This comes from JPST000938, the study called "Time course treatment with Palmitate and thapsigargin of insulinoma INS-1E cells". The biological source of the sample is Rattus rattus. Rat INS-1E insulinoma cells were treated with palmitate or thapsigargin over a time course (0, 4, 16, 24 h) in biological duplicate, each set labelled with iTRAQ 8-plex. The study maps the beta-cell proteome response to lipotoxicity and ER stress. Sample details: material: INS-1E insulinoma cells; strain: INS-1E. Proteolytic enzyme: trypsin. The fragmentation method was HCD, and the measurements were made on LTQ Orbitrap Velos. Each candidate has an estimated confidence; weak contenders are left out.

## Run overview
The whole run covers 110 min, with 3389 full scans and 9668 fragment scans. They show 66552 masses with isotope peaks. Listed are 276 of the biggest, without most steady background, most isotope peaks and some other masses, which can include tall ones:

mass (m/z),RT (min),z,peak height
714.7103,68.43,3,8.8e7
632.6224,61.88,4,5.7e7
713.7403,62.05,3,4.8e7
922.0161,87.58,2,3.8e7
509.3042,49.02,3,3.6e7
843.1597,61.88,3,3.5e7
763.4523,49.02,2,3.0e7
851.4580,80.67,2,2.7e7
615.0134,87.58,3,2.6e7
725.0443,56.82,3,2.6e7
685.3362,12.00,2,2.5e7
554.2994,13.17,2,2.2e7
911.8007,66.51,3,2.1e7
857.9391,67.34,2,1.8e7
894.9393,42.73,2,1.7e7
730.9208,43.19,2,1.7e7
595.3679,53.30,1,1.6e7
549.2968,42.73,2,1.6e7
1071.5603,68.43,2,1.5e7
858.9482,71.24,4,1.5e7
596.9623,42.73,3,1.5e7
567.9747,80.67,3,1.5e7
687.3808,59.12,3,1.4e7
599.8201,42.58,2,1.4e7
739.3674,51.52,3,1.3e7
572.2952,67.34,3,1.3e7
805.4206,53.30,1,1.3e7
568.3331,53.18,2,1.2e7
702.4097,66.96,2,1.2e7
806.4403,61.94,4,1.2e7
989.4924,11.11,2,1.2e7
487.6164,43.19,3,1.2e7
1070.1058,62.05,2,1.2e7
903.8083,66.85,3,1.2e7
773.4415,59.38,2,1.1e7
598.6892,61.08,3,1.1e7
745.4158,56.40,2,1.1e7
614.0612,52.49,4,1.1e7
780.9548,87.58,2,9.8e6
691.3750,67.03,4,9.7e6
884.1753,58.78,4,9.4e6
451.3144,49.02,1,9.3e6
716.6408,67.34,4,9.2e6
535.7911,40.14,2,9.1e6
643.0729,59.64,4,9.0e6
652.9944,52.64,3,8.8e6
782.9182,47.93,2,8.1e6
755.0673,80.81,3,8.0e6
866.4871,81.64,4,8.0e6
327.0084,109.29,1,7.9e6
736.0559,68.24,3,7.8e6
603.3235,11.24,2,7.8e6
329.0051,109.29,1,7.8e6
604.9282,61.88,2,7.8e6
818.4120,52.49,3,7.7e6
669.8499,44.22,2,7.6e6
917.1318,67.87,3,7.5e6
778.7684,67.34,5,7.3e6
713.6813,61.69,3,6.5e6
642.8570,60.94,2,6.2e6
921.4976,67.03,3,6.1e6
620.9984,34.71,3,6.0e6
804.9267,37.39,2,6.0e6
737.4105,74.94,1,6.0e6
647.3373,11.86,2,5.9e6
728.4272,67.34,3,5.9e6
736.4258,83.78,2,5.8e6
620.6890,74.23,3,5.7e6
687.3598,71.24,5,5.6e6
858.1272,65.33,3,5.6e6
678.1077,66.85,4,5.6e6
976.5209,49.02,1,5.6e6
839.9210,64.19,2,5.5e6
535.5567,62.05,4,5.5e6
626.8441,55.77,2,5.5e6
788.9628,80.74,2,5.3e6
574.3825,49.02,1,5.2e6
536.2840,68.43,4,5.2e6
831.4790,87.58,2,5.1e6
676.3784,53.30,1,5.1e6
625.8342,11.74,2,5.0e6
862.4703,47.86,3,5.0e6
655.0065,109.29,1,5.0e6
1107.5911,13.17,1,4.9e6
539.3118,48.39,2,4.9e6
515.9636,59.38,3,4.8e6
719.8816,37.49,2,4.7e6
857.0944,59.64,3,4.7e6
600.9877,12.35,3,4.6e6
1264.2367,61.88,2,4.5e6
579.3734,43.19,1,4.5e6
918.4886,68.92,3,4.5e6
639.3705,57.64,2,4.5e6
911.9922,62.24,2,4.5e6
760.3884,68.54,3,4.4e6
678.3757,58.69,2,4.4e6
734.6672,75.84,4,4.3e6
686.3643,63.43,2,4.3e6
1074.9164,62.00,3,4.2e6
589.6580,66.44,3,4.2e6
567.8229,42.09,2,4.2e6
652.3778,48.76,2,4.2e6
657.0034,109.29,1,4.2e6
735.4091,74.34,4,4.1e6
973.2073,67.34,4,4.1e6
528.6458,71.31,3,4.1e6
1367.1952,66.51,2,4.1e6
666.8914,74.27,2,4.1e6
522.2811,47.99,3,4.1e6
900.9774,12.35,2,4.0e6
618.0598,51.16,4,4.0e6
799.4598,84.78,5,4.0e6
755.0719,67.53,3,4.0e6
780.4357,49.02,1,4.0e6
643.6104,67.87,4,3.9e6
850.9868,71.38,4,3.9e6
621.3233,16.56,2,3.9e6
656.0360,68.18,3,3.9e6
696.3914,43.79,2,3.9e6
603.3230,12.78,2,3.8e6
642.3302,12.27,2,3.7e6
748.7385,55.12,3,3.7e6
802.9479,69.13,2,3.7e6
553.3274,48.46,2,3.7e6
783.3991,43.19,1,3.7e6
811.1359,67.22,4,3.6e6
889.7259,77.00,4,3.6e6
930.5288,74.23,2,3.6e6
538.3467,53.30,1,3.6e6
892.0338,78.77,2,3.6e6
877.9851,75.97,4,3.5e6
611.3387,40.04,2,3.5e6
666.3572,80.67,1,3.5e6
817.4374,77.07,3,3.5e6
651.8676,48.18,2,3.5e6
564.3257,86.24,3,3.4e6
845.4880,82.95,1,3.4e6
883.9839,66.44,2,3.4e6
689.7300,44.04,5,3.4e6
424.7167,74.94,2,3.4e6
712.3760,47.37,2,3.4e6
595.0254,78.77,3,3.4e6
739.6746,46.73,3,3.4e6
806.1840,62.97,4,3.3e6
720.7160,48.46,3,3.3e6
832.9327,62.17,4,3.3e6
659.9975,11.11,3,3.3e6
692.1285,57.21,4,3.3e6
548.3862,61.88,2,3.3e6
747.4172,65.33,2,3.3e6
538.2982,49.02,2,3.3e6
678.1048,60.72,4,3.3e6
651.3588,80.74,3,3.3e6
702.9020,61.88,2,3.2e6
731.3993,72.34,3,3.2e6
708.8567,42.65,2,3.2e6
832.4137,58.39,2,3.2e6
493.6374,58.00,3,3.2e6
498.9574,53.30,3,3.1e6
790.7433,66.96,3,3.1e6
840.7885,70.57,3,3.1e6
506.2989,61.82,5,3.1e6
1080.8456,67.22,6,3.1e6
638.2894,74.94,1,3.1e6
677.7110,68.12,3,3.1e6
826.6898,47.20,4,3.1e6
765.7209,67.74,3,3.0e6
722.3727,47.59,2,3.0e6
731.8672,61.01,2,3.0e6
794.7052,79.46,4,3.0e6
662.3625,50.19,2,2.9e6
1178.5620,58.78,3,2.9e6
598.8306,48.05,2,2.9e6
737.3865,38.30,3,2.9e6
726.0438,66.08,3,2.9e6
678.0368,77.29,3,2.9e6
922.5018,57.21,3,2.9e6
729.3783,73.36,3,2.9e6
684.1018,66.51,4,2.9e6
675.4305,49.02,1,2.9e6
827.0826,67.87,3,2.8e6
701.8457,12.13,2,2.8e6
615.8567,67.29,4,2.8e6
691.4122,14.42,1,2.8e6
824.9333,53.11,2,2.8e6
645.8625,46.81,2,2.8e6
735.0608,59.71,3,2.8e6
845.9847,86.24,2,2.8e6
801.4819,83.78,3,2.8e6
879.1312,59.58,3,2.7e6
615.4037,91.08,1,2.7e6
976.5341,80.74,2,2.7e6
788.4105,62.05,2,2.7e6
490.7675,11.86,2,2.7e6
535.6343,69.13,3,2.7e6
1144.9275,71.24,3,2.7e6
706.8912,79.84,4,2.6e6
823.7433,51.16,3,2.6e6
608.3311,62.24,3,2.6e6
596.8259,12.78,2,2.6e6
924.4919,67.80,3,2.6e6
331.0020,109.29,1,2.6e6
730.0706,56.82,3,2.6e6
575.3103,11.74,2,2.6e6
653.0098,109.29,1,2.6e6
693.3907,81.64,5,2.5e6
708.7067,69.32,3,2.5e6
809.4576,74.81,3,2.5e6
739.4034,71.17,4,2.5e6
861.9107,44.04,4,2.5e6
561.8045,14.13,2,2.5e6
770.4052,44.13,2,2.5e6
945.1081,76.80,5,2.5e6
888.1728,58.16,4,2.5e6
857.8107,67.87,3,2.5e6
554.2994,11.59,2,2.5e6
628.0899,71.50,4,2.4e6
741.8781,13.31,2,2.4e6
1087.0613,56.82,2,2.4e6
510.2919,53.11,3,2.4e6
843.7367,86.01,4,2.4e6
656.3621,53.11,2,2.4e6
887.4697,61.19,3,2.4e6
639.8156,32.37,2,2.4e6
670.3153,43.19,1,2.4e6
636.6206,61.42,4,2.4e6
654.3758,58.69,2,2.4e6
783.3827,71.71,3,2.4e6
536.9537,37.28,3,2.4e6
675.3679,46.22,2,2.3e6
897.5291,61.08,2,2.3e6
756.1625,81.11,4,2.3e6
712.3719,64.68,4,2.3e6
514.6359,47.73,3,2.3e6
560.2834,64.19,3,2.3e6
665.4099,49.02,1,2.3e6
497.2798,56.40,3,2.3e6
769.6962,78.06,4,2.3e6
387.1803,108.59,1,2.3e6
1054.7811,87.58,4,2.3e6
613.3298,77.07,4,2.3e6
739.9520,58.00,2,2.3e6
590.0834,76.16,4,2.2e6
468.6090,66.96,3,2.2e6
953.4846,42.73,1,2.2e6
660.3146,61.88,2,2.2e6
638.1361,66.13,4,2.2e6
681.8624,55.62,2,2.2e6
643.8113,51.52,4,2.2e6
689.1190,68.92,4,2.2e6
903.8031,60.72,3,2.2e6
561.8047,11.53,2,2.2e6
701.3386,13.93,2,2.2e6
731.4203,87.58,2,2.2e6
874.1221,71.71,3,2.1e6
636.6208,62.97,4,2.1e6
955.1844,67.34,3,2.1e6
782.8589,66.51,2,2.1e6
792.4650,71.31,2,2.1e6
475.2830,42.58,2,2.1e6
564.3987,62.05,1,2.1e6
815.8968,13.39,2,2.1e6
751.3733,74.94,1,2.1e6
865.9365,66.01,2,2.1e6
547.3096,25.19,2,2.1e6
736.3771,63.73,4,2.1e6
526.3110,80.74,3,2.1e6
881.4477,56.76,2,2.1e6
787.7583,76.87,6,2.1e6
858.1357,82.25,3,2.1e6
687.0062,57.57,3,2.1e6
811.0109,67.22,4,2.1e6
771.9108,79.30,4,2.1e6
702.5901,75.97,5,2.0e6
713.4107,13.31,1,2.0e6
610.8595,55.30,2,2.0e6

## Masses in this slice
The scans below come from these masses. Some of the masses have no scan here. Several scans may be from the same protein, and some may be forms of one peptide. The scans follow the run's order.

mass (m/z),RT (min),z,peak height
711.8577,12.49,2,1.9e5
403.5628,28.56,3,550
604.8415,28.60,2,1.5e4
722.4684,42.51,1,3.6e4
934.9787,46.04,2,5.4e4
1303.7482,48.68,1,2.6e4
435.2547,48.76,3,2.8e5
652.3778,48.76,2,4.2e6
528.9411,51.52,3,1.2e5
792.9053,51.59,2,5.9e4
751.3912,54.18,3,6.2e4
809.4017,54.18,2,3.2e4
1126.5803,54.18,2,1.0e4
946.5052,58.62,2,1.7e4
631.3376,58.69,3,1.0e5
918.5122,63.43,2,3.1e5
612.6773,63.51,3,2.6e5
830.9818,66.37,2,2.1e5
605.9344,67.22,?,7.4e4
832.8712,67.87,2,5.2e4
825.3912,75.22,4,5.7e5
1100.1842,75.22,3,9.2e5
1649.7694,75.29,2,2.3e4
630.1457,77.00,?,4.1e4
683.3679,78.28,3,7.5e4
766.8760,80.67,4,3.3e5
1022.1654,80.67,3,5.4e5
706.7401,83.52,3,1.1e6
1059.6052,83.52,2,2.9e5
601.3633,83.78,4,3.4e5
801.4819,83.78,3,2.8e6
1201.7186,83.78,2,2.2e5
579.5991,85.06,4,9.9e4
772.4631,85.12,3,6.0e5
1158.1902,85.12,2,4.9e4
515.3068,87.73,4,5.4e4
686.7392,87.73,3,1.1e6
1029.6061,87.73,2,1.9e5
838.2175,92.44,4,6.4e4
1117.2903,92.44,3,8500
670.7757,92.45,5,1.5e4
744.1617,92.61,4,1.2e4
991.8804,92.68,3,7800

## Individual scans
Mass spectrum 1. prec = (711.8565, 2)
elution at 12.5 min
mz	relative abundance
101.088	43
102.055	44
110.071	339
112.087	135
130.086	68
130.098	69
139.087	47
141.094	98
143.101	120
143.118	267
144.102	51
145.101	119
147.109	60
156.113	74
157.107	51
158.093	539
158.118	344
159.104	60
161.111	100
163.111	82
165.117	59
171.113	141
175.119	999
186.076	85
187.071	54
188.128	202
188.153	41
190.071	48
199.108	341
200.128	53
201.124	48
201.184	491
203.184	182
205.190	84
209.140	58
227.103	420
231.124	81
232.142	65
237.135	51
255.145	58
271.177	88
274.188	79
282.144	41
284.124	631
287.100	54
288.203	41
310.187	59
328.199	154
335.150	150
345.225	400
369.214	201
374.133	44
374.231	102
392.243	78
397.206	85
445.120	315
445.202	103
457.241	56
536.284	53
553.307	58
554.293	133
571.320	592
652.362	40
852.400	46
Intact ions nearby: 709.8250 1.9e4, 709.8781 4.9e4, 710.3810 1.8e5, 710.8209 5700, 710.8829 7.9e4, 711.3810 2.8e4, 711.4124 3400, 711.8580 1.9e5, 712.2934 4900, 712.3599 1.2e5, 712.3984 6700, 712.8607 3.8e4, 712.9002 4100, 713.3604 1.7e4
Peptide: no reliable match

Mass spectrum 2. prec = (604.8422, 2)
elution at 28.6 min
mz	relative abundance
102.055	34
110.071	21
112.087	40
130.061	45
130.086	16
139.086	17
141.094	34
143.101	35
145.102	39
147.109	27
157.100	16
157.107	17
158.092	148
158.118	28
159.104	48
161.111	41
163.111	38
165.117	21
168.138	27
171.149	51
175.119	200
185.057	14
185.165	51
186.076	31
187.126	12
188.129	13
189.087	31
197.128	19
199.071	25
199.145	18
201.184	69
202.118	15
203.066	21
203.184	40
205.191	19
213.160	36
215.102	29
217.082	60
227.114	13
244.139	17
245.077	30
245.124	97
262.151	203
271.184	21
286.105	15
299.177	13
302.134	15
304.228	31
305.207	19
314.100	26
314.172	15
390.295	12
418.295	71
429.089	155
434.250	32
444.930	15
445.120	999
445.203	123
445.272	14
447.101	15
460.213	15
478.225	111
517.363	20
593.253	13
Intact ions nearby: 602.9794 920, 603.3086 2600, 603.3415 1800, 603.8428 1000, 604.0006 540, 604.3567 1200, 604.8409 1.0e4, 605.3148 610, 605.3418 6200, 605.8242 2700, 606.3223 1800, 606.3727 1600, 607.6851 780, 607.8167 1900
Peptide: (+304.21)-IVVDSESR (confident)
What each peak is:
| m/z | ion |
|---|---|
| 102.06 | immonium E |
| 112.09 | immonium R-NH3 |
| 157.11 | y1-H2O |
| 158.09 | y1-NH3 |
| 175.12 | y1 |
| 244.14 | y2-H2O |
| 245.12 | y2-NH3 |
| 262.15 | y2 |
| 302.13 | internal VDS |
| 305.21 | intact tag |
| 314.17 | internal VVD |
| 418.30 | b1 |
| 460.21 | y4-H2O |
| 478.23 | y4 |
| 517.36 | b2 |
| 593.25 | y5 |

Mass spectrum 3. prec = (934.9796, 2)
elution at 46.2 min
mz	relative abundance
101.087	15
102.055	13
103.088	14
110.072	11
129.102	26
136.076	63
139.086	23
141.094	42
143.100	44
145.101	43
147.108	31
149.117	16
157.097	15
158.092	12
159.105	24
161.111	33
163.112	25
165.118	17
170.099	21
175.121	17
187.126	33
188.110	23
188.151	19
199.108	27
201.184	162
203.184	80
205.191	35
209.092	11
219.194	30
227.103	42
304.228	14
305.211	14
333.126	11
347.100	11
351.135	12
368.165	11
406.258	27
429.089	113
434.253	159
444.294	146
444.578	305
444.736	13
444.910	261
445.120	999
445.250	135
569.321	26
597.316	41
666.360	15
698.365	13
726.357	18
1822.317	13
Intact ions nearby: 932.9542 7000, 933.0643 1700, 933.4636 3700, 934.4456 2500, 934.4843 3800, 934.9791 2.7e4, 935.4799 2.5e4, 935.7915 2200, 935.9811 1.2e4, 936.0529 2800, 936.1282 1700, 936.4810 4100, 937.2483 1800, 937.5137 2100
Peptide: not identified

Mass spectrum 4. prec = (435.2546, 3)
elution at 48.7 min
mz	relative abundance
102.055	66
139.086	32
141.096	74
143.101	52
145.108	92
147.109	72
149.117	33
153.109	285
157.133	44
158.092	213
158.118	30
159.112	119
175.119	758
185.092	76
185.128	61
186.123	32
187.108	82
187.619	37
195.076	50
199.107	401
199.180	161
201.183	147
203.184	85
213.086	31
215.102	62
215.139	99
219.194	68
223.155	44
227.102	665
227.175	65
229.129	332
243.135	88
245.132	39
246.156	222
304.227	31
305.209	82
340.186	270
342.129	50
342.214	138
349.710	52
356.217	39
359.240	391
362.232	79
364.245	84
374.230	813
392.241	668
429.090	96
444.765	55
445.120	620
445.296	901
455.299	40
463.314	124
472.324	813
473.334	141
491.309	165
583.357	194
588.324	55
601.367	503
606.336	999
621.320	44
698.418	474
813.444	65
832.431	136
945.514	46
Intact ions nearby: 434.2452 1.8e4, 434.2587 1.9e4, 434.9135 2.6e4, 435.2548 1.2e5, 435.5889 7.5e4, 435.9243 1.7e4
Peptide: (+304.21)-SVDPEIIAR (confident)
What each peak is:
| m/z | ion |
|---|---|
| 102.06 | immonium E |
| 157.13 | internal IA-CO |
| 158.09 | y1-NH3 |
| 175.12 | y1 |
| 185.09 | internal DP-CO |
| 185.13 | internal IA |
| 187.11 | internal VD-CO |
| 199.11 | internal PE-CO |
| 199.18 | internal II-CO |
| 213.09 | internal DP |
| 215.10 | internal VD |
| 215.14 | internal EI-CO |
| 227.10 | internal PE |
| 227.18 | internal II |
| 229.13 | y2-NH3 |
| 243.14 | internal EI |
| 246.16 | y2 |
| 305.21 | intact tag |
| 340.19 | internal PEI |
| 342.13 | internal DPE |
| 342.21 | y3-NH3 |
| 349.71 | y6++ |
| 356.22 | internal EII |
| 359.24 | y3 |
| 364.25 | a1 |
| 392.24 | b1 |
| 455.30 | y4-NH3 |
| 463.31 | a2 |
| 472.32 | y4 |
| 473.33 | y4 isotope |
| 491.31 | b2 |
| 583.36 | y5-H2O |
| 588.32 | b3-H2O |
| 601.37 | y5 |
| 606.34 | b3 |
| 698.42 | y6 |
| 813.44 | y7 |
| 832.43 | b5 |
| 945.51 | b6 |

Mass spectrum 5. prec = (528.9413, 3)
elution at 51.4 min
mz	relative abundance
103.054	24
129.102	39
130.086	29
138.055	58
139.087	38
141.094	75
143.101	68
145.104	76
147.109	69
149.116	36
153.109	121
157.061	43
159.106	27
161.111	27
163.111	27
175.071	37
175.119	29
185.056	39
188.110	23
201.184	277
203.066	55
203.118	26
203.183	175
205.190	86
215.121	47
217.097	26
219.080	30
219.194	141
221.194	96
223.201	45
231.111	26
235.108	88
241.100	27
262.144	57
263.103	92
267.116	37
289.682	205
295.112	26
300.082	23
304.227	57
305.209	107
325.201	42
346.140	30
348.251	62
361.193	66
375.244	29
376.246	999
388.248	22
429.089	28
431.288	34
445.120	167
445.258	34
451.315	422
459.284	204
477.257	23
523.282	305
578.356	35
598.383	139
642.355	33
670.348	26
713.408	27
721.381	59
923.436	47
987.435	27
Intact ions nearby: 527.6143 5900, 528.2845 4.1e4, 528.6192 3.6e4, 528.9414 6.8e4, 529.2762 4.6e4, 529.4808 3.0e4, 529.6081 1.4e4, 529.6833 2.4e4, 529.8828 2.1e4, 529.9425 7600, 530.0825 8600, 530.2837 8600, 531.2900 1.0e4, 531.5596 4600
Peptide: (+304.21)-AM(+15.99)FDSDFK(+304.21) (confident)
What each peak is:
| m/z | ion |
|---|---|
| 305.21 | intact tag |
| 348.25 | a1 |
| 376.25 | b1 |
| 451.32 | y1 |
| 459.28 | b2-CH4SO |
| 523.28 | b2 |
| 598.38 | y2 |
| 642.36 | a3 |
| 670.35 | b3 |
| 713.41 | y3 |
| 721.38 | b4-CH4SO |
| 923.44 | b6-CH4SO |
| 987.44 | b6 |

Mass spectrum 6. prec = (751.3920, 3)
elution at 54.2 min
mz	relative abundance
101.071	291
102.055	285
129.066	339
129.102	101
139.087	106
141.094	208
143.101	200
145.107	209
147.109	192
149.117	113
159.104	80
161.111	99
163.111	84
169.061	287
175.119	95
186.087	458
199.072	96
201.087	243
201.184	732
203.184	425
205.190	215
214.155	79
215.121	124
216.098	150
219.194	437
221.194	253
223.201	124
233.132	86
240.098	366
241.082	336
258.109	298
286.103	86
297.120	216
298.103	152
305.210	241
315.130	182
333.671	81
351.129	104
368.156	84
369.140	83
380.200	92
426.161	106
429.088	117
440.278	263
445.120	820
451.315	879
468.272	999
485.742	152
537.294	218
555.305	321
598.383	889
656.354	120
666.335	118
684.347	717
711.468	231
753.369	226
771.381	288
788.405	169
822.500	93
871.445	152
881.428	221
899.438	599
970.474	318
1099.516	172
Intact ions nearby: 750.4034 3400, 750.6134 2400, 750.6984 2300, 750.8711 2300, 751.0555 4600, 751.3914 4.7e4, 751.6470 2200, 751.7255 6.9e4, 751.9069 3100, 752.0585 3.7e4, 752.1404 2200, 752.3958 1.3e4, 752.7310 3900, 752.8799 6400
Peptide: (+304.21)-YSESQAEGQEQLFK(+304.21) (confident)
What each peak is:
| m/z | ion |
|---|---|
| 101.07 | immonium Q |
| 102.06 | immonium E |
| 186.09 | internal GQ |
| 201.09 | internal AE |
| 216.10 | internal SQ |
| 240.10 | internal QE-H2O |
| 258.11 | internal QE |
| 297.12 | internal EGQ-H2O |
| 305.21 | intact tag |
| 315.13 | internal EGQ |
| 440.28 | a1 |
| 451.32 | y1 |
| 468.27 | b1 |
| 537.29 | b2-H2O |
| 555.31 | b2 |
| 598.38 | y2 |
| 656.35 | a3 |
| 666.34 | b3-H2O |
| 684.35 | b3 |
| 711.47 | y3 |
| 753.37 | b4-H2O |
| 771.38 | b4 |
| 822.50 | y4-NH3 |
| 871.45 | a5 |
| 881.43 | b5-H2O |
| 899.44 | b5 |
| 970.47 | b6 |
| 1099.52 | b7 |

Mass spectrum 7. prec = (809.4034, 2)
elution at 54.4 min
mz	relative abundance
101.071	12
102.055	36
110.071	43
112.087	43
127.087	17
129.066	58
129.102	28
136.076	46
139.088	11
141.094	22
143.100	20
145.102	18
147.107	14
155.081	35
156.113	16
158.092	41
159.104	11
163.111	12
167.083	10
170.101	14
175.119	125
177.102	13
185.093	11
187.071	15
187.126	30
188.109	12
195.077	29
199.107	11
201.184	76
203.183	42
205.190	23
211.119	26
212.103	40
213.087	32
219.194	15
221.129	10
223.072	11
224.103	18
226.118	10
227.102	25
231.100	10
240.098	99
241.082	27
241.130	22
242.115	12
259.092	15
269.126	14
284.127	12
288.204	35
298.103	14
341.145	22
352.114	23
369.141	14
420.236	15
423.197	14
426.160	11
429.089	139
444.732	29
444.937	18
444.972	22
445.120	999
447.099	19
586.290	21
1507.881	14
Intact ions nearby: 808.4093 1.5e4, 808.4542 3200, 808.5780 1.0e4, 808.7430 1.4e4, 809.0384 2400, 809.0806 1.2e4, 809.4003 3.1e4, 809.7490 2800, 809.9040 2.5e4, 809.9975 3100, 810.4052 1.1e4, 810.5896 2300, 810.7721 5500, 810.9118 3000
Peptide: not identified

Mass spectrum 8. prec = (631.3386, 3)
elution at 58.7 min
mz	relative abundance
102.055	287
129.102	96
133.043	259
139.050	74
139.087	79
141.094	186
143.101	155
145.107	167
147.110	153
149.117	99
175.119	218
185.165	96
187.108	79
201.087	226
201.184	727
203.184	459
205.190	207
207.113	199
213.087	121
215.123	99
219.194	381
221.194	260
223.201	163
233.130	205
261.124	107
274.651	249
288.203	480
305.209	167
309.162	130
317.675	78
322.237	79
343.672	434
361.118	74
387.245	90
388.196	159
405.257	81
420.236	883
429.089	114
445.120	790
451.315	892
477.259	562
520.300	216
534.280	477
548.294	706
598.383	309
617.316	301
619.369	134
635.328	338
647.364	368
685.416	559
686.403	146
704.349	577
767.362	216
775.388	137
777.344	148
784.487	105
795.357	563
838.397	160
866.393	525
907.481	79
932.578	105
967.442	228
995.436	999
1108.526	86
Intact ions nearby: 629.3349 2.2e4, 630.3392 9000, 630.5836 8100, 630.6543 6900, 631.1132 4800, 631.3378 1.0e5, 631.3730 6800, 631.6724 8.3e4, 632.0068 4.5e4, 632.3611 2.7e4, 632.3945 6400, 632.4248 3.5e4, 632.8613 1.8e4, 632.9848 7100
Peptide: (+304.21)-DGASC(+57.02)AELVSFK(+304.21) (confident)
What each peak is:
| m/z | ion |
|---|---|
| 102.06 | immonium E |
| 133.04 | immonium C(cam) |
| 187.11 | internal VS |
| 201.09 | internal AE |
| 305.21 | intact tag |
| 361.12 | internal C(+57.02)AE |
| 420.24 | b1 |
| 451.32 | y1 |
| 477.26 | b2 |
| 520.30 | a3 |
| 548.29 | b3 |
| 598.38 | y2 |
| 617.32 | b4-H2O |
| 635.33 | b4 |
| 685.42 | y3 |
| 767.36 | a5 |
| 777.34 | b5-H2O |
| 784.49 | y4 |
| 795.36 | b5 |
| 838.40 | a6 |
| 866.39 | b6 |
| 967.44 | a7 |
| 995.44 | b7 |
| 1108.53 | b8 |

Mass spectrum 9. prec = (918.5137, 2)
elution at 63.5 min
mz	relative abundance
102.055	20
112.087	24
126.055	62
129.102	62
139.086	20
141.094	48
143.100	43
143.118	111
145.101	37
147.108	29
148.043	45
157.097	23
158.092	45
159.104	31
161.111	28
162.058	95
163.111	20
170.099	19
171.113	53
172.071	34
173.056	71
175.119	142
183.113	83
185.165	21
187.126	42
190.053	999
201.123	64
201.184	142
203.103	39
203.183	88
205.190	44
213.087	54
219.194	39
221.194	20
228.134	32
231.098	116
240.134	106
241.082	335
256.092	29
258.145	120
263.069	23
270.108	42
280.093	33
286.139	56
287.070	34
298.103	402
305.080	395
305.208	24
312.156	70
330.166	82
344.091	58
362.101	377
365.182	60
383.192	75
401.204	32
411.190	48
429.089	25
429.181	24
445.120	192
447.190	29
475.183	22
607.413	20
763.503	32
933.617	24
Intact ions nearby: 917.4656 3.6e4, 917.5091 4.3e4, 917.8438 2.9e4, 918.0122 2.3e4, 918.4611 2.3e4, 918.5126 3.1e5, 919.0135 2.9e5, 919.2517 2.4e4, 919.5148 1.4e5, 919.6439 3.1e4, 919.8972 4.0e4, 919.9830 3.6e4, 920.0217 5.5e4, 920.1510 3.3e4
Peptide: (+42.01)-M(+15.99)DGIVTEVAVGVK(+304.21)R (confident)
What each peak is:
| m/z | ion |
|---|---|
| 102.06 | immonium E |
| 112.09 | immonium R-NH3 |
| 158.09 | y1-NH3 |
| 162.06 | a1 |
| 175.12 | y1 |
| 190.05 | b1 |
| 228.13 | internal AVG |
| 241.08 | b2-CH4SO |
| 286.14 | internal DGI |
| 287.07 | b2-H2O |
| 298.10 | b3-CH4SO |
| 305.08 | b2 |
| 305.21 | intact tag |
| 312.16 | internal VTE-H2O |
| 330.17 | internal VTE |
| 344.09 | b3-H2O |
| 362.10 | b3 |
| 401.20 | internal TEVA |
| 411.19 | b4-CH4SO |
| 447.19 | a4 |
| 475.18 | b4 |
| 607.41 | y2 |
| 763.50 | y4 |
| 933.62 | y6 |

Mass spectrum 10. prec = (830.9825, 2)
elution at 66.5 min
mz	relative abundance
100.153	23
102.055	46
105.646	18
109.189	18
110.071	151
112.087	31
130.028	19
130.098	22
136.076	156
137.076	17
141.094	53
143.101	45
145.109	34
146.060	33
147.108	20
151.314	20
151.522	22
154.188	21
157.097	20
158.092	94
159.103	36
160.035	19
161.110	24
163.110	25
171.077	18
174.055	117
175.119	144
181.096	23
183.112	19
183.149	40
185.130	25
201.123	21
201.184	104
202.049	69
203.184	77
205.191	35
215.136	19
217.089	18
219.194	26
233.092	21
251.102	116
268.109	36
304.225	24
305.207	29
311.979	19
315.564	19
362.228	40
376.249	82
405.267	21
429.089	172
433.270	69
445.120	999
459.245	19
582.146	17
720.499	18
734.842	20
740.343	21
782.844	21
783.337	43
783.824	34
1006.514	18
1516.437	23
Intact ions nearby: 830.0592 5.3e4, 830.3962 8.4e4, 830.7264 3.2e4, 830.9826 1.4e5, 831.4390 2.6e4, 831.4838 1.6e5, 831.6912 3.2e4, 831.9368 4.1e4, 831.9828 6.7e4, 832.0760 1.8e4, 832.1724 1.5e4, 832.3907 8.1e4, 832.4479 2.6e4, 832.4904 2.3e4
Peptide: not identified

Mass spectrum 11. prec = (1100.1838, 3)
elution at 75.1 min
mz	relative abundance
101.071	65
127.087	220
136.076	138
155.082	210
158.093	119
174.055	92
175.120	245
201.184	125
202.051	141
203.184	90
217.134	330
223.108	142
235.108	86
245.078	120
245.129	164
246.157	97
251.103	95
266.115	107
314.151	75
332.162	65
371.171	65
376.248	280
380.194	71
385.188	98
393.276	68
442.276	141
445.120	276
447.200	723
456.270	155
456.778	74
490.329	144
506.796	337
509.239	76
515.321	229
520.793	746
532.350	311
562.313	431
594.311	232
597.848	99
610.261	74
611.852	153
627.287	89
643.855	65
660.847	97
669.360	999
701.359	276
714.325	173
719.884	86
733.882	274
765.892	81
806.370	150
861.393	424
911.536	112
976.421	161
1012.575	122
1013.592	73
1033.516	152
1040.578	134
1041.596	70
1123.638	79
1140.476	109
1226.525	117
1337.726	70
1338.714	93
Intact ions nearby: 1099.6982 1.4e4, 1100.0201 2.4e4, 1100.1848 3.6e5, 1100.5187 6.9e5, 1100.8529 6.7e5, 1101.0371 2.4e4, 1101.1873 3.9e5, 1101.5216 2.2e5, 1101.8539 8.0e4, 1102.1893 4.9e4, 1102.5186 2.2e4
Peptide: (+304.21)-ARPPGQEM(+15.99)VDELQGPFSYDFSYW(+31.99)AR (probable)
What each peak is:
| m/z | ion |
|---|---|
| 101.07 | immonium Q |
| 127.09 | internal PG-CO |
| 136.08 | immonium Y |
| 155.08 | internal PG |
| 158.09 | y1-NH3 |
| 175.12 | y1 |
| 217.13 | internal PF-CO |
| 223.11 | internal SY-CO |
| 235.11 | internal FS |
| 245.08 | internal DE |
| 245.13 | internal PF |
| 246.16 | y2 |
| 251.10 | internal SY |
| 314.15 | y4++ |
| 332.16 | internal PFS |
| 376.25 | b1 |
| 380.19 | internal PPGQ |
| 447.20 | y3-NH3 |
| 456.27 | b6++ |
| 456.78 | b6++ isotope |
| 509.24 | internal PPGQE |
| 515.32 | b2-NH3 |
| 520.79 | b7++ |
| 532.35 | b2 |
| 594.31 | b8++ |
| 610.26 | y4-NH3 |
| 627.29 | y4 |
| 643.86 | b9++ |
| 701.36 | b10++ |
| 714.33 | y5 |
| 765.89 | b11++ |
| 861.39 | y6 |
| 911.54 | b6 |
| 976.42 | y7 |
| 1012.58 | a7 |
| 1013.59 | a7 isotope |
| 1040.58 | b7 |
| 1041.60 | b7 isotope |
| 1226.53 | y9 |
| 1337.73 | b10-CH4SO |
| 1338.71 | b10-CH4SO isotope |

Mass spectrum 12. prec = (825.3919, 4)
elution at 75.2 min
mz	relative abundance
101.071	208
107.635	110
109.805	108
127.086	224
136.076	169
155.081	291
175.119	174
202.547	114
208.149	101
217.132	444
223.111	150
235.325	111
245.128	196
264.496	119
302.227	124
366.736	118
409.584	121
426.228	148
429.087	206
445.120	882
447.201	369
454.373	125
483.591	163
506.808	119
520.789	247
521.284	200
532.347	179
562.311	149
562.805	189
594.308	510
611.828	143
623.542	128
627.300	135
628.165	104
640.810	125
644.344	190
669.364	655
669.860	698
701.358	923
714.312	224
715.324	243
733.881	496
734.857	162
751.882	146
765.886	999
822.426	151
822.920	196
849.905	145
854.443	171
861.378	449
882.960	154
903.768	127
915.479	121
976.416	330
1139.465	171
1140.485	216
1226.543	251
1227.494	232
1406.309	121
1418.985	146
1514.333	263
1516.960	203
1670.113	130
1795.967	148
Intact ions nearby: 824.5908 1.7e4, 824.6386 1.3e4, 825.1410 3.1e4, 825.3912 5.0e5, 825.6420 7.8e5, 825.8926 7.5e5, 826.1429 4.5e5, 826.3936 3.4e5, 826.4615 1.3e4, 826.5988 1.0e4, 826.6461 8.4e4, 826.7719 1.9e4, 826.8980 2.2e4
The same neutral mass as scan 11, in a different charge state and at about the same time. The peaks in common include scan 11's b10++, b11++, y1, y4, y5, y6, y7 and y9.
Peptide: (+304.21)-ARPPGQEM(+15.99)VDELQGPFSYDFSYW(+31.99)AR (likely) or (+304.21)-ARPP(+15.99)GQEMVDELQGPFSYDFSYW(+31.99)AR (unlikely)
What each peak is (top candidate):
| m/z | ion |
|---|---|
| 101.07 | immonium Q |
| 136.08 | immonium Y |
| 175.12 | y1 |
| 447.20 | y3-NH3 |
| 520.79 | b7++ |
| 521.28 | b7++ isotope |
| 532.35 | b2 |
| 594.31 | b8++ |
| 627.30 | y4 |
| 701.36 | b10++ |
| 714.31 | y5 |
| 765.89 | b11++ |
| 822.43 | b12++ |
| 822.92 | b12++ isotope |
| 861.38 | y6 |
| 976.42 | y7 |
| 1139.47 | y8 |
| 1140.49 | y8 isotope |
| 1226.54 | y9 |

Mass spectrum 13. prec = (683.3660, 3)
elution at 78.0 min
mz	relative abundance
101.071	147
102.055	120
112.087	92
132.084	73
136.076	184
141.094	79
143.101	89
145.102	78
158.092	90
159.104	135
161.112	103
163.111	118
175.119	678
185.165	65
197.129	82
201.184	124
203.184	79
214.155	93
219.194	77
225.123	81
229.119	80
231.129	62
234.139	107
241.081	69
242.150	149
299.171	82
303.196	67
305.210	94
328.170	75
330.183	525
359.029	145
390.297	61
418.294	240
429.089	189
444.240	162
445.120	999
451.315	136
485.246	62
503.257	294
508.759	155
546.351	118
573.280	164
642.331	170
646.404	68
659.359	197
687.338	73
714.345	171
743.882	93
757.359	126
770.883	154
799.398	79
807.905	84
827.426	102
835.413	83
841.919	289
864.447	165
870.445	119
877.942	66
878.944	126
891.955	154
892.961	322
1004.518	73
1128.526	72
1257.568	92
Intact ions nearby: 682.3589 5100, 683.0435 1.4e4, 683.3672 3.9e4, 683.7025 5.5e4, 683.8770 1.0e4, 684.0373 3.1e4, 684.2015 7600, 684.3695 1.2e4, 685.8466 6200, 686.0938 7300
Peptide: none found

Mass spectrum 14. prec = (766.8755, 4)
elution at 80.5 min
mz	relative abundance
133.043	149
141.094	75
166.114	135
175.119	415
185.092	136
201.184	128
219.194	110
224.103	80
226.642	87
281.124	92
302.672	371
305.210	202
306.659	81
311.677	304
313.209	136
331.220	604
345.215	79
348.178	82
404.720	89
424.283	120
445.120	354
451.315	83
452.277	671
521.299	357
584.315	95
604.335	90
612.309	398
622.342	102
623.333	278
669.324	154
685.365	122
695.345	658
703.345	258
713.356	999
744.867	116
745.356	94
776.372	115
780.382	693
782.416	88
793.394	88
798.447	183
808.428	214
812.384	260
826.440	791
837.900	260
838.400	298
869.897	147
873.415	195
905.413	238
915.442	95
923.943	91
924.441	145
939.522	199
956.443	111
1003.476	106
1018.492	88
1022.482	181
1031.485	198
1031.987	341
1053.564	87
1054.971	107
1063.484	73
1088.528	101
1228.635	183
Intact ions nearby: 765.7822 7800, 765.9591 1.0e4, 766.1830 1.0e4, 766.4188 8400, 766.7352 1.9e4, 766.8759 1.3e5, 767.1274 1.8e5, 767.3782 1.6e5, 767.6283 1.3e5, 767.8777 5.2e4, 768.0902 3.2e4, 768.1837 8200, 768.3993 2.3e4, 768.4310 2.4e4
Peptide: (+304.21)-FC(+57.02)TLLGGTTADAM(+15.99)C(+57.02)PILEFEADRR (confident)
What each peak is:
| m/z | ion |
|---|---|
| 133.04 | immonium C(cam) |
| 166.11 | y2++ |
| 175.12 | y1 |
| 305.21 | intact tag |
| 313.21 | y2-H2O |
| 331.22 | y2 |
| 424.28 | a1 |
| 452.28 | b1 |
| 584.32 | a2 |
| 612.31 | b2 |
| 623.33 | y10++ |
| 685.37 | a3 |
| 695.35 | b3-H2O |
| 703.35 | y11++ |
| 713.36 | b3 |
| 776.37 | y6-NH3 |
| 780.38 | y13-CH4SO++ |
| 793.39 | y6 |
| 798.45 | a4 |
| 808.43 | b4-H2O |
| 812.38 | y13++ |
| 826.44 | b4 |
| 837.90 | y14-CH4SO++ |
| 838.40 | y14-CH4SO++ isotope |
| 869.90 | y14++ |
| 873.42 | y15-CH4SO++ |
| 905.41 | y15++ |
| 939.52 | b5 |
| 1018.49 | y8-NH3 |
| 1031.49 | y19-CH4SO++ |
| 1031.99 | y19-CH4SO++ isotope |
| 1053.56 | b7 |
| 1054.97 | y19-NH3++ |
| 1063.48 | y19++ |
| 1228.64 | y10-NH3 |

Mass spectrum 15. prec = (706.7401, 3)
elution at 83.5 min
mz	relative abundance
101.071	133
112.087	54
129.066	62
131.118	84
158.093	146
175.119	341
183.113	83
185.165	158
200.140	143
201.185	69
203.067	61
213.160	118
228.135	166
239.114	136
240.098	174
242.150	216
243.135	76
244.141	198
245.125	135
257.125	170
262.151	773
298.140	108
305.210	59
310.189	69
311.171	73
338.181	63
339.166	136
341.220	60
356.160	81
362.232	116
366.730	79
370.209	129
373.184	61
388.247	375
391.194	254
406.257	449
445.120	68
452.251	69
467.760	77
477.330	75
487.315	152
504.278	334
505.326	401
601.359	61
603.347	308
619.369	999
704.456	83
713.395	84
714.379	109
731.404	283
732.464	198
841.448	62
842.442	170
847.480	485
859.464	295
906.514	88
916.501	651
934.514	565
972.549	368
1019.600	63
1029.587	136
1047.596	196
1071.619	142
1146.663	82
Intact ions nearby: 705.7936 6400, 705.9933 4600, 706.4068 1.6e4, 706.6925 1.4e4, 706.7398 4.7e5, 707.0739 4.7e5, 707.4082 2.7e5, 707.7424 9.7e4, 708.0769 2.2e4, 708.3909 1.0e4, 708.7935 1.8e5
Peptide: (+304.21)-TVNLDSLVLQQVLESR (confident)
What each peak is:
| m/z | ion |
|---|---|
| 101.07 | immonium Q |
| 112.09 | immonium R-NH3 |
| 158.09 | y1-NH3 |
| 175.12 | y1 |
| 185.17 | internal LV-CO |
| 200.14 | internal NL-CO |
| 203.07 | internal DS |
| 213.16 | internal LV |
| 228.14 | internal NL |
| 242.15 | internal LQ |
| 243.14 | internal LE |
| 244.14 | y2-H2O |
| 245.13 | y2-NH3 |
| 257.13 | internal QQ |
| 262.15 | y2 |
| 305.21 | intact tag |
| 341.22 | internal VLQ |
| 370.21 | internal LQQ |
| 373.18 | y3-H2O |
| 391.19 | y3 |
| 406.26 | b1 |
| 477.33 | a2 |
| 487.32 | b2-H2O |
| 504.28 | y4 |
| 505.33 | b2 |
| 601.36 | b3-H2O |
| 603.35 | y5 |
| 619.37 | b3 |
| 704.46 | a4 |
| 713.40 | y6-H2O |
| 714.38 | y6-NH3 |
| 731.40 | y6 |
| 732.46 | b4 |
| 841.45 | y7-H2O |
| 842.44 | y7-NH3 |
| 847.48 | b5 |
| 859.46 | y7 |
| 906.51 | a6 |
| 916.50 | b6-H2O |
| 934.51 | b6 |
| 972.55 | y8 |
| 1019.60 | a7 |
| 1029.59 | b7-H2O |
| 1047.60 | b7 |
| 1071.62 | y9 |
| 1146.66 | b8 |

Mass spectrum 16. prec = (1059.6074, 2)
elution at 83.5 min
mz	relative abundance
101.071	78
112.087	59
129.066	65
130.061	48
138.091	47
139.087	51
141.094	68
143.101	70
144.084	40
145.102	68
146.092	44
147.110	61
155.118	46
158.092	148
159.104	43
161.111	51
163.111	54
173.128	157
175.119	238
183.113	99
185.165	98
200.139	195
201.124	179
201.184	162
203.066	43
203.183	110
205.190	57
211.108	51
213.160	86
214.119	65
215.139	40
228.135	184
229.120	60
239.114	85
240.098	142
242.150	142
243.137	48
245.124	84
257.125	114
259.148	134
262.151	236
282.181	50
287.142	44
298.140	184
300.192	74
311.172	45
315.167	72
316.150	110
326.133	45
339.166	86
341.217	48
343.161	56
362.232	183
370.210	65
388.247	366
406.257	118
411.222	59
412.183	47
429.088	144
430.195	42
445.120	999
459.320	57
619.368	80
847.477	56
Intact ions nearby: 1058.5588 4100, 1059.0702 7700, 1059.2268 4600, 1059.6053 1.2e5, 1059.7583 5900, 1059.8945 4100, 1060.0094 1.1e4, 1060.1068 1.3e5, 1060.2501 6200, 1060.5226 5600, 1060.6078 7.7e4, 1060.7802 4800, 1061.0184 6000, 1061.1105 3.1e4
Same neutral mass as scan 15, in a different charge state and at about the same time. The peaks in common include that scan's b1, b3, b5, y1 and y2.
Peptide: (+304.21)-TVNLDSLVLQQVLESR (probable)
What each peak is:
| m/z | ion |
|---|---|
| 101.07 | immonium Q |
| 112.09 | immonium R-NH3 |
| 158.09 | y1-NH3 |
| 175.12 | y1 |
| 245.12 | y2-NH3 |
| 262.15 | y2 |
| 406.26 | b1 |
| 619.37 | b3 |
| 847.48 | b5 |

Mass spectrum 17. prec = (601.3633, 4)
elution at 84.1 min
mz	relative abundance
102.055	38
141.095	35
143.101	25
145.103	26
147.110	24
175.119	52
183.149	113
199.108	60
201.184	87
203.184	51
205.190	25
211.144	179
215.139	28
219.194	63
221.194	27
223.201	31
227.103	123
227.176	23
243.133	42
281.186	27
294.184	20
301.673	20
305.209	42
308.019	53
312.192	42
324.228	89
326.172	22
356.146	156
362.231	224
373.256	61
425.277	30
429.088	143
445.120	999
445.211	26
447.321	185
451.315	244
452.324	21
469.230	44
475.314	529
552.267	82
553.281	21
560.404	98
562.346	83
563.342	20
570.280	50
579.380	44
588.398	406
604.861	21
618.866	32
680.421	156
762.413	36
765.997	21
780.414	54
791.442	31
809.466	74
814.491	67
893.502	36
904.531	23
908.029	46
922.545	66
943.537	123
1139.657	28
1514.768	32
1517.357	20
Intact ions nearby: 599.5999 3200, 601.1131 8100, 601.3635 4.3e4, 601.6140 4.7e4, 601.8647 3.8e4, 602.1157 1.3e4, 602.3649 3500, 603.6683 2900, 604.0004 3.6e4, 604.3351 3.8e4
Peptide: (+304.21)-GLLPEELTPLILETQK(+304.21) (confident)
What each peak is:
| m/z | ion |
|---|---|
| 102.06 | immonium E |
| 183.15 | internal LP-CO |
| 199.11 | internal TP |
| 211.14 | internal LP |
| 215.14 | internal LT |
| 227.10 | internal PE |
| 227.18 | internal LL |
| 243.13 | internal EL |
| 294.18 | internal LTP-H2O |
| 305.21 | intact tag |
| 312.19 | internal LTP |
| 324.23 | internal LLP |
| 356.15 | internal PEE |
| 362.23 | b1 |
| 425.28 | internal LTPL |
| 447.32 | a2 |
| 451.32 | y1 |
| 452.32 | y1 isotope |
| 469.23 | internal LPEE |
| 475.31 | b2 |
| 560.40 | a3 |
| 562.35 | y2-NH3 |
| 563.34 | y2-NH3 isotope |
| 570.28 | internal PEELT |
| 579.38 | y2 |
| 588.40 | b3 |
| 680.42 | y3 |
| 791.44 | y4-H2O |
| 809.47 | y4 |
| 814.49 | b5 |
| 904.53 | y5-H2O |
| 908.03 | y13++ |
| 922.55 | y5 |
| 943.54 | b6 |
| 1139.66 | b8-H2O |

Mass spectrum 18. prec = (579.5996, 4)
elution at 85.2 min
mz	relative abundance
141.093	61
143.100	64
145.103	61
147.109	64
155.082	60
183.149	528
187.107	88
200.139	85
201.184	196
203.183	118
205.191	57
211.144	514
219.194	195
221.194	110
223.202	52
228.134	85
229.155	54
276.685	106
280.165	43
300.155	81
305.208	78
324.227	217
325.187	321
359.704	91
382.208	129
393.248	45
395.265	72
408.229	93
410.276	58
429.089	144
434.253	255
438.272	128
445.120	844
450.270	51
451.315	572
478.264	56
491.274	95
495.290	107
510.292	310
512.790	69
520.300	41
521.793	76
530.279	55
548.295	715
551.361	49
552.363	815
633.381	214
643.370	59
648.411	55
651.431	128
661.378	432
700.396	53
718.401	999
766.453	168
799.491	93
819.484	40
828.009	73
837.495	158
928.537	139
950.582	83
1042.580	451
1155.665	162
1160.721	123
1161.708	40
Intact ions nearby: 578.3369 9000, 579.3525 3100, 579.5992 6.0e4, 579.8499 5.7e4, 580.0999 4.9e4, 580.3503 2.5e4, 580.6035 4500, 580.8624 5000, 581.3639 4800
Peptide: (+304.21)-EGGLGPLNIPLLADVTK(+304.21) (confident)
What each peak is:
| m/z | ion |
|---|---|
| 155.08 | internal GP |
| 183.15 | internal PL-CO |
| 200.14 | internal LN-CO |
| 211.14 | internal PL |
| 228.13 | internal LN |
| 276.69 | y2++ |
| 300.16 | internal LAD |
| 305.21 | intact tag |
| 324.23 | internal IPL |
| 325.19 | internal PLN |
| 382.21 | internal GPLN |
| 395.27 | internal PLLA |
| 434.25 | b1 |
| 438.27 | internal PLNI |
| 451.32 | y1 |
| 491.27 | b2 |
| 510.29 | internal PLLAD |
| 520.30 | a3 |
| 530.28 | b3-H2O |
| 548.30 | b3 |
| 552.36 | y2 |
| 633.38 | a4 |
| 643.37 | b4-H2O |
| 648.41 | internal PLNIPL |
| 651.43 | y3 |
| 661.38 | b4 |
| 700.40 | b5-H2O |
| 718.40 | b5 |
| 766.45 | y4 |
| 799.49 | y12++ |
| 819.48 | y5-H2O |
| 828.01 | y13++ |
| 837.50 | y5 |
| 928.54 | b7 |
| 950.58 | y6 |
| 1042.58 | b8 |
| 1155.67 | b9 |
| 1160.72 | y8 |
| 1161.71 | y8 isotope |

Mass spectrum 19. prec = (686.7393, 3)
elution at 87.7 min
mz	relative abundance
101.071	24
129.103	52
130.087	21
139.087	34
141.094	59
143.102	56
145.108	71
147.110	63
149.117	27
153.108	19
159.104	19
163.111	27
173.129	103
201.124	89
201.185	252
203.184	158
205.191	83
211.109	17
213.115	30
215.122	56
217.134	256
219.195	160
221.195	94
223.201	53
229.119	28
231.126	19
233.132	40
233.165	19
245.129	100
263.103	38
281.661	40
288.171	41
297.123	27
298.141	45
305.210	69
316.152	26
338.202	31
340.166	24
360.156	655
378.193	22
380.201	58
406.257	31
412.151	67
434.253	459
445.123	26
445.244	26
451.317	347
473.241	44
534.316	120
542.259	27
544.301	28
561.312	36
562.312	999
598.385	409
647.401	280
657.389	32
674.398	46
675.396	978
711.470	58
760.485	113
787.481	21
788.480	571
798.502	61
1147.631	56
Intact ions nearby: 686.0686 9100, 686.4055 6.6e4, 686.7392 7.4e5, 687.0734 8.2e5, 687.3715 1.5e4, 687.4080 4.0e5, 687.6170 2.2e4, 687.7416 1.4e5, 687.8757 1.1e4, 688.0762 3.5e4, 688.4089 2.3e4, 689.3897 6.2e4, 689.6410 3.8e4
Peptide: (+304.21)-EQLLPFDLSIFK(+304.21) (confident)
What each peak is:
| m/z | ion |
|---|---|
| 101.07 | immonium Q |
| 173.13 | internal LS-CO |
| 201.12 | internal LS |
| 217.13 | internal PF-CO |
| 229.12 | internal DL |
| 245.13 | internal PF |
| 263.10 | internal FD |
| 298.14 | internal DLS-H2O |
| 305.21 | intact tag |
| 316.15 | internal DLS |
| 360.16 | internal PFD |
| 406.26 | a1 |
| 434.25 | b1 |
| 451.32 | y1 |
| 473.24 | internal LPFD |
| 534.32 | a2 |
| 544.30 | b2-H2O |
| 562.31 | b2 |
| 598.39 | y2 |
| 647.40 | a3 |
| 657.39 | b3-H2O |
| 675.40 | b3 |
| 711.47 | y3 |
| 760.49 | a4 |
| 788.48 | b4 |
| 798.50 | y4 |
| 1147.63 | b7 |

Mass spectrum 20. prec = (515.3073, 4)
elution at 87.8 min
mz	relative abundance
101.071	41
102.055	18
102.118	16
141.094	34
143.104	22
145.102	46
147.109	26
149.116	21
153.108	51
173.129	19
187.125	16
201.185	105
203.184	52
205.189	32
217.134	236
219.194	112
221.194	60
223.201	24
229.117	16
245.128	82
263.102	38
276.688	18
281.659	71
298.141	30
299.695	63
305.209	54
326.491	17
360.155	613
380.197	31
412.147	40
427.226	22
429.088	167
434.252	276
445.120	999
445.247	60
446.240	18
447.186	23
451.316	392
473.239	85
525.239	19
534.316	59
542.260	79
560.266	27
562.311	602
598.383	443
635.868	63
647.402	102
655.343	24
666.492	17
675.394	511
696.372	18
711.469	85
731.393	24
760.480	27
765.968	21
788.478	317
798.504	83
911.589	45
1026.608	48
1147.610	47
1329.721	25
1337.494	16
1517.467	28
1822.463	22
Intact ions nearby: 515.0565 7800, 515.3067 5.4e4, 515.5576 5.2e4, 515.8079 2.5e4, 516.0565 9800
The same neutral mass as scan 19, at another charge and at about the same time. Shared peaks include scan 19's b1, b2, b3, b4, y1, y2, y3 and y4.
Peptide: (+304.21)-EQLLPFDLSIFK(+304.21) (confident)
What each peak is:
| m/z | ion |
|---|---|
| 101.07 | immonium Q |
| 102.06 | immonium E |
| 217.13 | internal PF-CO |
| 229.12 | internal DL |
| 245.13 | internal PF |
| 263.10 | internal FD |
| 299.70 | y2++ |
| 305.21 | intact tag |
| 360.16 | internal PFD |
| 434.25 | b1 |
| 451.32 | y1 |
| 473.24 | internal LPFD |
| 534.32 | a2 |
| 560.27 | internal PFDLS |
| 562.31 | b2 |
| 598.38 | y2 |
| 635.87 | y8++ |
| 647.40 | a3 |
| 675.39 | b3 |
| 711.47 | y3 |
| 760.48 | a4 |
| 788.48 | b4 |
| 798.50 | y4 |
| 911.59 | y5 |
| 1026.61 | y6 |
| 1329.72 | b9-H2O |

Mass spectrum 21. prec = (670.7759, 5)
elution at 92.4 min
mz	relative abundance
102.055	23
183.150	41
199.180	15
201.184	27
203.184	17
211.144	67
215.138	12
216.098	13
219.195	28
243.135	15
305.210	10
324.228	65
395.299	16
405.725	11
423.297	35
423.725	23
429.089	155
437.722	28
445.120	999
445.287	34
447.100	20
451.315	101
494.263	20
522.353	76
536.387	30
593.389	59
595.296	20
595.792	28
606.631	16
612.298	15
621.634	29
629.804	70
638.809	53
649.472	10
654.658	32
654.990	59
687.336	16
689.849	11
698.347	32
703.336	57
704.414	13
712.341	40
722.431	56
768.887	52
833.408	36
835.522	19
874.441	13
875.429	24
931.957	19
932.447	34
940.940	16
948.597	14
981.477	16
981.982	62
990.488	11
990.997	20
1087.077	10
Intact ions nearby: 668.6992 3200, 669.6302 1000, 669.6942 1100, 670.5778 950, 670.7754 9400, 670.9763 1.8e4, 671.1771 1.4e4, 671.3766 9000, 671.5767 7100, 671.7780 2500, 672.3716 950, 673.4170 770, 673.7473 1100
Peptide: (+304.21)-AVM(+15.99)DHISDSFLETNVPLLVLIEAAK(+304.21) (confident)
What each peak is:
| m/z | ion |
|---|---|
| 102.06 | immonium E |
| 305.21 | intact tag |
| 324.23 | internal PLL |
| 423.30 | internal VPLL |
| 437.72 | b5++ |
| 451.32 | y1 |
| 494.26 | b6++ |
| 522.35 | y2 |
| 536.39 | internal PLLVL |
| 593.39 | y3 |
| 595.30 | b8++ |
| 595.79 | b8++ isotope |
| 629.80 | b9-H2O++ |
| 638.81 | b9++ |
| 703.34 | b10-H2O++ |
| 704.41 | y4-H2O |
| 712.34 | b10++ |
| 722.43 | y4 |
| 768.89 | b11++ |
| 833.41 | b12++ |
| 835.52 | y5 |
| 874.44 | b5 |
| 931.96 | b14-H2O++ |
| 932.45 | b14-NH3++ |
| 940.94 | b14++ |
| 948.60 | y6 |
| 981.48 | b15-H2O++ |
| 981.98 | b15-NH3++ |
| 990.49 | b15++ |
| 991.00 | b15++ isotope |

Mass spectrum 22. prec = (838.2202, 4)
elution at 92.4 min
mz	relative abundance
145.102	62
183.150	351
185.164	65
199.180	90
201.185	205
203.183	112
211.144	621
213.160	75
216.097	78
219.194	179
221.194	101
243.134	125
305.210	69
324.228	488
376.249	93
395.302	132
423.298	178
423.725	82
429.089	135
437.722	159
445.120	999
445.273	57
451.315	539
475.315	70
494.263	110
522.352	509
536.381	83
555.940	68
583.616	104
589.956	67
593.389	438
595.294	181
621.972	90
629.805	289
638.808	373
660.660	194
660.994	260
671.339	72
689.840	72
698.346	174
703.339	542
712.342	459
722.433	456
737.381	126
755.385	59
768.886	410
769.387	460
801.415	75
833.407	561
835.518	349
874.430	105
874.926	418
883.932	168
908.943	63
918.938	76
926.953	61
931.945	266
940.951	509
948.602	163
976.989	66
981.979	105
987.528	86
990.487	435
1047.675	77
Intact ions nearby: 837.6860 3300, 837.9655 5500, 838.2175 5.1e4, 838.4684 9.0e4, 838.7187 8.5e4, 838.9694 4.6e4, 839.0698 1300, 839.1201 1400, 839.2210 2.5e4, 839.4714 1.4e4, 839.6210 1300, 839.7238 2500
The same neutral mass as scan 21, in a different charge state and at about the same time. Shared peaks include scan 21's b14++, b15++, y1, y2, y3, y4, y5 and y6.
Peptide: (+304.21)-AVM(+15.99)DHISDSFLETNVPLLVLIEAAK(+304.21) (confident)
What each peak is:
| m/z | ion |
|---|---|
| 183.15 | internal PL-CO |
| 185.16 | internal LV-CO |
| 211.14 | internal PL |
| 213.16 | internal LV |
| 216.10 | internal TN |
| 243.13 | internal LE |
| 305.21 | intact tag |
| 324.23 | internal PLL |
| 376.25 | b1 |
| 423.30 | internal VPLL |
| 437.72 | b5++ |
| 451.32 | y1 |
| 475.32 | b2 |
| 494.26 | b6++ |
| 522.35 | y2 |
| 536.38 | internal PLLVL |
| 593.39 | y3 |
| 595.29 | b8++ |
| 629.81 | b9-H2O++ |
| 638.81 | b9++ |
| 703.34 | b10-H2O++ |
| 712.34 | b10++ |
| 722.43 | y4 |
| 737.38 | b4 |
| 768.89 | b11++ |
| 769.39 | b11++ isotope |
| 833.41 | b12++ |
| 835.52 | y5 |
| 874.43 | b5 |
| 874.93 | b13-H2O++ |
| 883.93 | b13++ |
| 931.95 | b14-H2O++ |
| 940.95 | b14++ |
| 948.60 | y6 |
| 981.98 | b15-NH3++ |
| 987.53 | b6 |
| 990.49 | b15++ |
| 1047.68 | y7 |

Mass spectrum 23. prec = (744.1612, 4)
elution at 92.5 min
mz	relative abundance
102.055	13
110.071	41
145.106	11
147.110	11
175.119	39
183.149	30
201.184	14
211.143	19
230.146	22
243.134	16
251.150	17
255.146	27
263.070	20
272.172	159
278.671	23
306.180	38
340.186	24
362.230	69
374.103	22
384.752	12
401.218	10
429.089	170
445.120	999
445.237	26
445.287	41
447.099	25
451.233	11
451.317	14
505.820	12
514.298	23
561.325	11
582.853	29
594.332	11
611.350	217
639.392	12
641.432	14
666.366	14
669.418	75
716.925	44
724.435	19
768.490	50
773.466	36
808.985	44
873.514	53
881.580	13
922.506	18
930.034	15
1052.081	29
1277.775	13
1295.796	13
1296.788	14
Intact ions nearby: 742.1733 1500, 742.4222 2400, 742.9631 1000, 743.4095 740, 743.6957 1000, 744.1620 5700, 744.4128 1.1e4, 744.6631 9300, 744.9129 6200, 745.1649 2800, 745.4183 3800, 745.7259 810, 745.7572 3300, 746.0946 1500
Peptide: (+304.21)-GPPIVLEATLHLAEIEDM(+15.99)LPLEPR (confident)
What each peak is:
| m/z | ion |
|---|---|
| 102.06 | immonium E |
| 110.07 | immonium H |
| 175.12 | y1 |
| 255.15 | y2-NH3 |
| 272.17 | y2 |
| 306.18 | y5++ |
| 340.19 | internal PLE |
| 362.23 | b1 |
| 401.22 | y3 |
| 451.23 | internal HLAE |
| 514.30 | y4 |
| 594.33 | y5-NH3 |
| 611.35 | y5 |
| 641.43 | a4 |
| 669.42 | b4 |
| 716.93 | b11++ |
| 724.44 | y6 |
| 768.49 | b5 |
| 773.47 | b12++ |
| 808.99 | b13++ |
| 873.51 | b14++ |
| 881.58 | b6 |
| 922.51 | y8-CH4SO |
| 930.03 | b15++ |
| 1052.08 | b17++ |
| 1277.78 | b10-H2O |
| 1295.80 | b10 |
| 1296.79 | b10 isotope |

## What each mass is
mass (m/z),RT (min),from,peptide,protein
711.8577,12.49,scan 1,unlabelled,-
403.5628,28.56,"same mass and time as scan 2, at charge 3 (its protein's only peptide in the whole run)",(+304.21)-IVVDSESR,Rbm26 (rests on one peptide)
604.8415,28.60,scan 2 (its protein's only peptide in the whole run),(+304.21)-IVVDSESR,Rbm26 (rests on one peptide)
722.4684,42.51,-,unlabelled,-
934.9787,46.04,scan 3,unlabelled,-
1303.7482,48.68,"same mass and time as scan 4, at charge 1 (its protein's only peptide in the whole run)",(+304.21)-SVDPEIIAR,Yme1l1 (rests on one peptide)
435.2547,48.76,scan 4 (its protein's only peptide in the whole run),(+304.21)-SVDPEIIAR,Yme1l1 (rests on one peptide)
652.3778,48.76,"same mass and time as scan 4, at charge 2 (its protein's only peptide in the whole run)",(+304.21)-SVDPEIIAR,Yme1l1 (rests on one peptide)
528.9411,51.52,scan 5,(+304.21)-AM(+15.99)FDSDFK(+304.21),Pcid2
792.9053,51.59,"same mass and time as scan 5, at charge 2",(+304.21)-AM(+15.99)FDSDFK(+304.21),Pcid2
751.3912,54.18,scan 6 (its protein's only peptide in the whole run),(+304.21)-YSESQAEGQEQLFK(+304.21),Vps13d (rests on one peptide)
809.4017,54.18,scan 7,unlabelled,-
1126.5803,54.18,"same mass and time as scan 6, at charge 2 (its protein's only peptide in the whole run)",(+304.21)-YSESQAEGQEQLFK(+304.21),Vps13d (rests on one peptide)
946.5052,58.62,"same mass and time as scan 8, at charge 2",(+304.21)-DGASC(+57.02)AELVSFK(+304.21),Pcid2
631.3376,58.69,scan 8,(+304.21)-DGASC(+57.02)AELVSFK(+304.21),Pcid2
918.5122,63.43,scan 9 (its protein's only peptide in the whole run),(+42.01)-M(+15.99)DGIVTEVAVGVK(+304.21)R,Ptbp2 (rests on one peptide)
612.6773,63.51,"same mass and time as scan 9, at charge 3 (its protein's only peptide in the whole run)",(+42.01)-M(+15.99)DGIVTEVAVGVK(+304.21)R,Ptbp2 (rests on one peptide)
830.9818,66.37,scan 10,unlabelled,-
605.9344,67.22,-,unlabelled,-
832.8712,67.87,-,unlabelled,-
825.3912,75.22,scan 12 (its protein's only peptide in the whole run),(+304.21)-ARPPGQEM(+15.99)VDELQGPFSYDFSYW(+31.99)AR (site uncertain),Nomo1 (rests on one peptide)
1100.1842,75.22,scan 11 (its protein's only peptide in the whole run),(+304.21)-ARPPGQEM(+15.99)VDELQGPFSYDFSYW(+31.99)AR,Nomo1 (rests on one peptide)
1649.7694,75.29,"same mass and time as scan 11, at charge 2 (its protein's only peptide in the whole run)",(+304.21)-ARPPGQEM(+15.99)VDELQGPFSYDFSYW(+31.99)AR,Nomo1 (rests on one peptide)
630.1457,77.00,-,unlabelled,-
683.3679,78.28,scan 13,unlabelled,-
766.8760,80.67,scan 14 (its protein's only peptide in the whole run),(+304.21)-FC(+57.02)TLLGGTTADAM(+15.99)C(+57.02)PILEFEADRR,Atp6v0d1 (rests on one peptide)
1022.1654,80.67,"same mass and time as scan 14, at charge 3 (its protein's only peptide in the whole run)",(+304.21)-FC(+57.02)TLLGGTTADAM(+15.99)C(+57.02)PILEFEADRR,Atp6v0d1 (rests on one peptide)
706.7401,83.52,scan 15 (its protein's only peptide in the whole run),(+304.21)-TVNLDSLVLQQVLESR,Gsdme (rests on one peptide)
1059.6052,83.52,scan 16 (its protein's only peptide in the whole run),(+304.21)-TVNLDSLVLQQVLESR,Gsdme (rests on one peptide)
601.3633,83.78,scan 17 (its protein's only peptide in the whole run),(+304.21)-GLLPEELTPLILETQK(+304.21),Etfa (rests on one peptide)
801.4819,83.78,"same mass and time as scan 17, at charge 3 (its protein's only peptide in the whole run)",(+304.21)-GLLPEELTPLILETQK(+304.21),Etfa (rests on one peptide)
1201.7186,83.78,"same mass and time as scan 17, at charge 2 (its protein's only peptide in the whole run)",(+304.21)-GLLPEELTPLILETQK(+304.21),Etfa (rests on one peptide)
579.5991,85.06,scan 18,(+304.21)-EGGLGPLNIPLLADVTK(+304.21),Prdx2
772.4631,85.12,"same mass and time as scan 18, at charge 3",(+304.21)-EGGLGPLNIPLLADVTK(+304.21),Prdx2
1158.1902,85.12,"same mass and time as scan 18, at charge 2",(+304.21)-EGGLGPLNIPLLADVTK(+304.21),Prdx2
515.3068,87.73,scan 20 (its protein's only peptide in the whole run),(+304.21)-EQLLPFDLSIFK(+304.21),Nisch (rests on one peptide)
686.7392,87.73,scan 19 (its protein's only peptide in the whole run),(+304.21)-EQLLPFDLSIFK(+304.21),Nisch (rests on one peptide)
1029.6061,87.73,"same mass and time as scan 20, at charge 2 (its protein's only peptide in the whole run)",(+304.21)-EQLLPFDLSIFK(+304.21),Nisch (rests on one peptide)
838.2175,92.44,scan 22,(+304.21)-AVM(+15.99)DHISDSFLETNVPLLVLIEAAK(+304.21),Ctnna2
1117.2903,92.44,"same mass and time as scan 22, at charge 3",(+304.21)-AVM(+15.99)DHISDSFLETNVPLLVLIEAAK(+304.21),Ctnna2
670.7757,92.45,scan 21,(+304.21)-AVM(+15.99)DHISDSFLETNVPLLVLIEAAK(+304.21),Ctnna2
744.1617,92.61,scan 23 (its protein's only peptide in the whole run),(+304.21)-GPPIVLEATLHLAEIEDM(+15.99)LPLEPR,Ptk7 (rests on one peptide)
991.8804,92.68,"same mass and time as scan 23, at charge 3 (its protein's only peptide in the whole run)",(+304.21)-GPPIVLEATLHLAEIEDM(+15.99)LPLEPR,Ptk7 (rests on one peptide)

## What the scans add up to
- Scans 5 and 8: 2 peptides of PCI domain-containing protein 2 (Pcid2, A0ABK0LYJ9, Rattus norvegicus). These scans cover residues 21-32 and 220-227 of its 414 residues.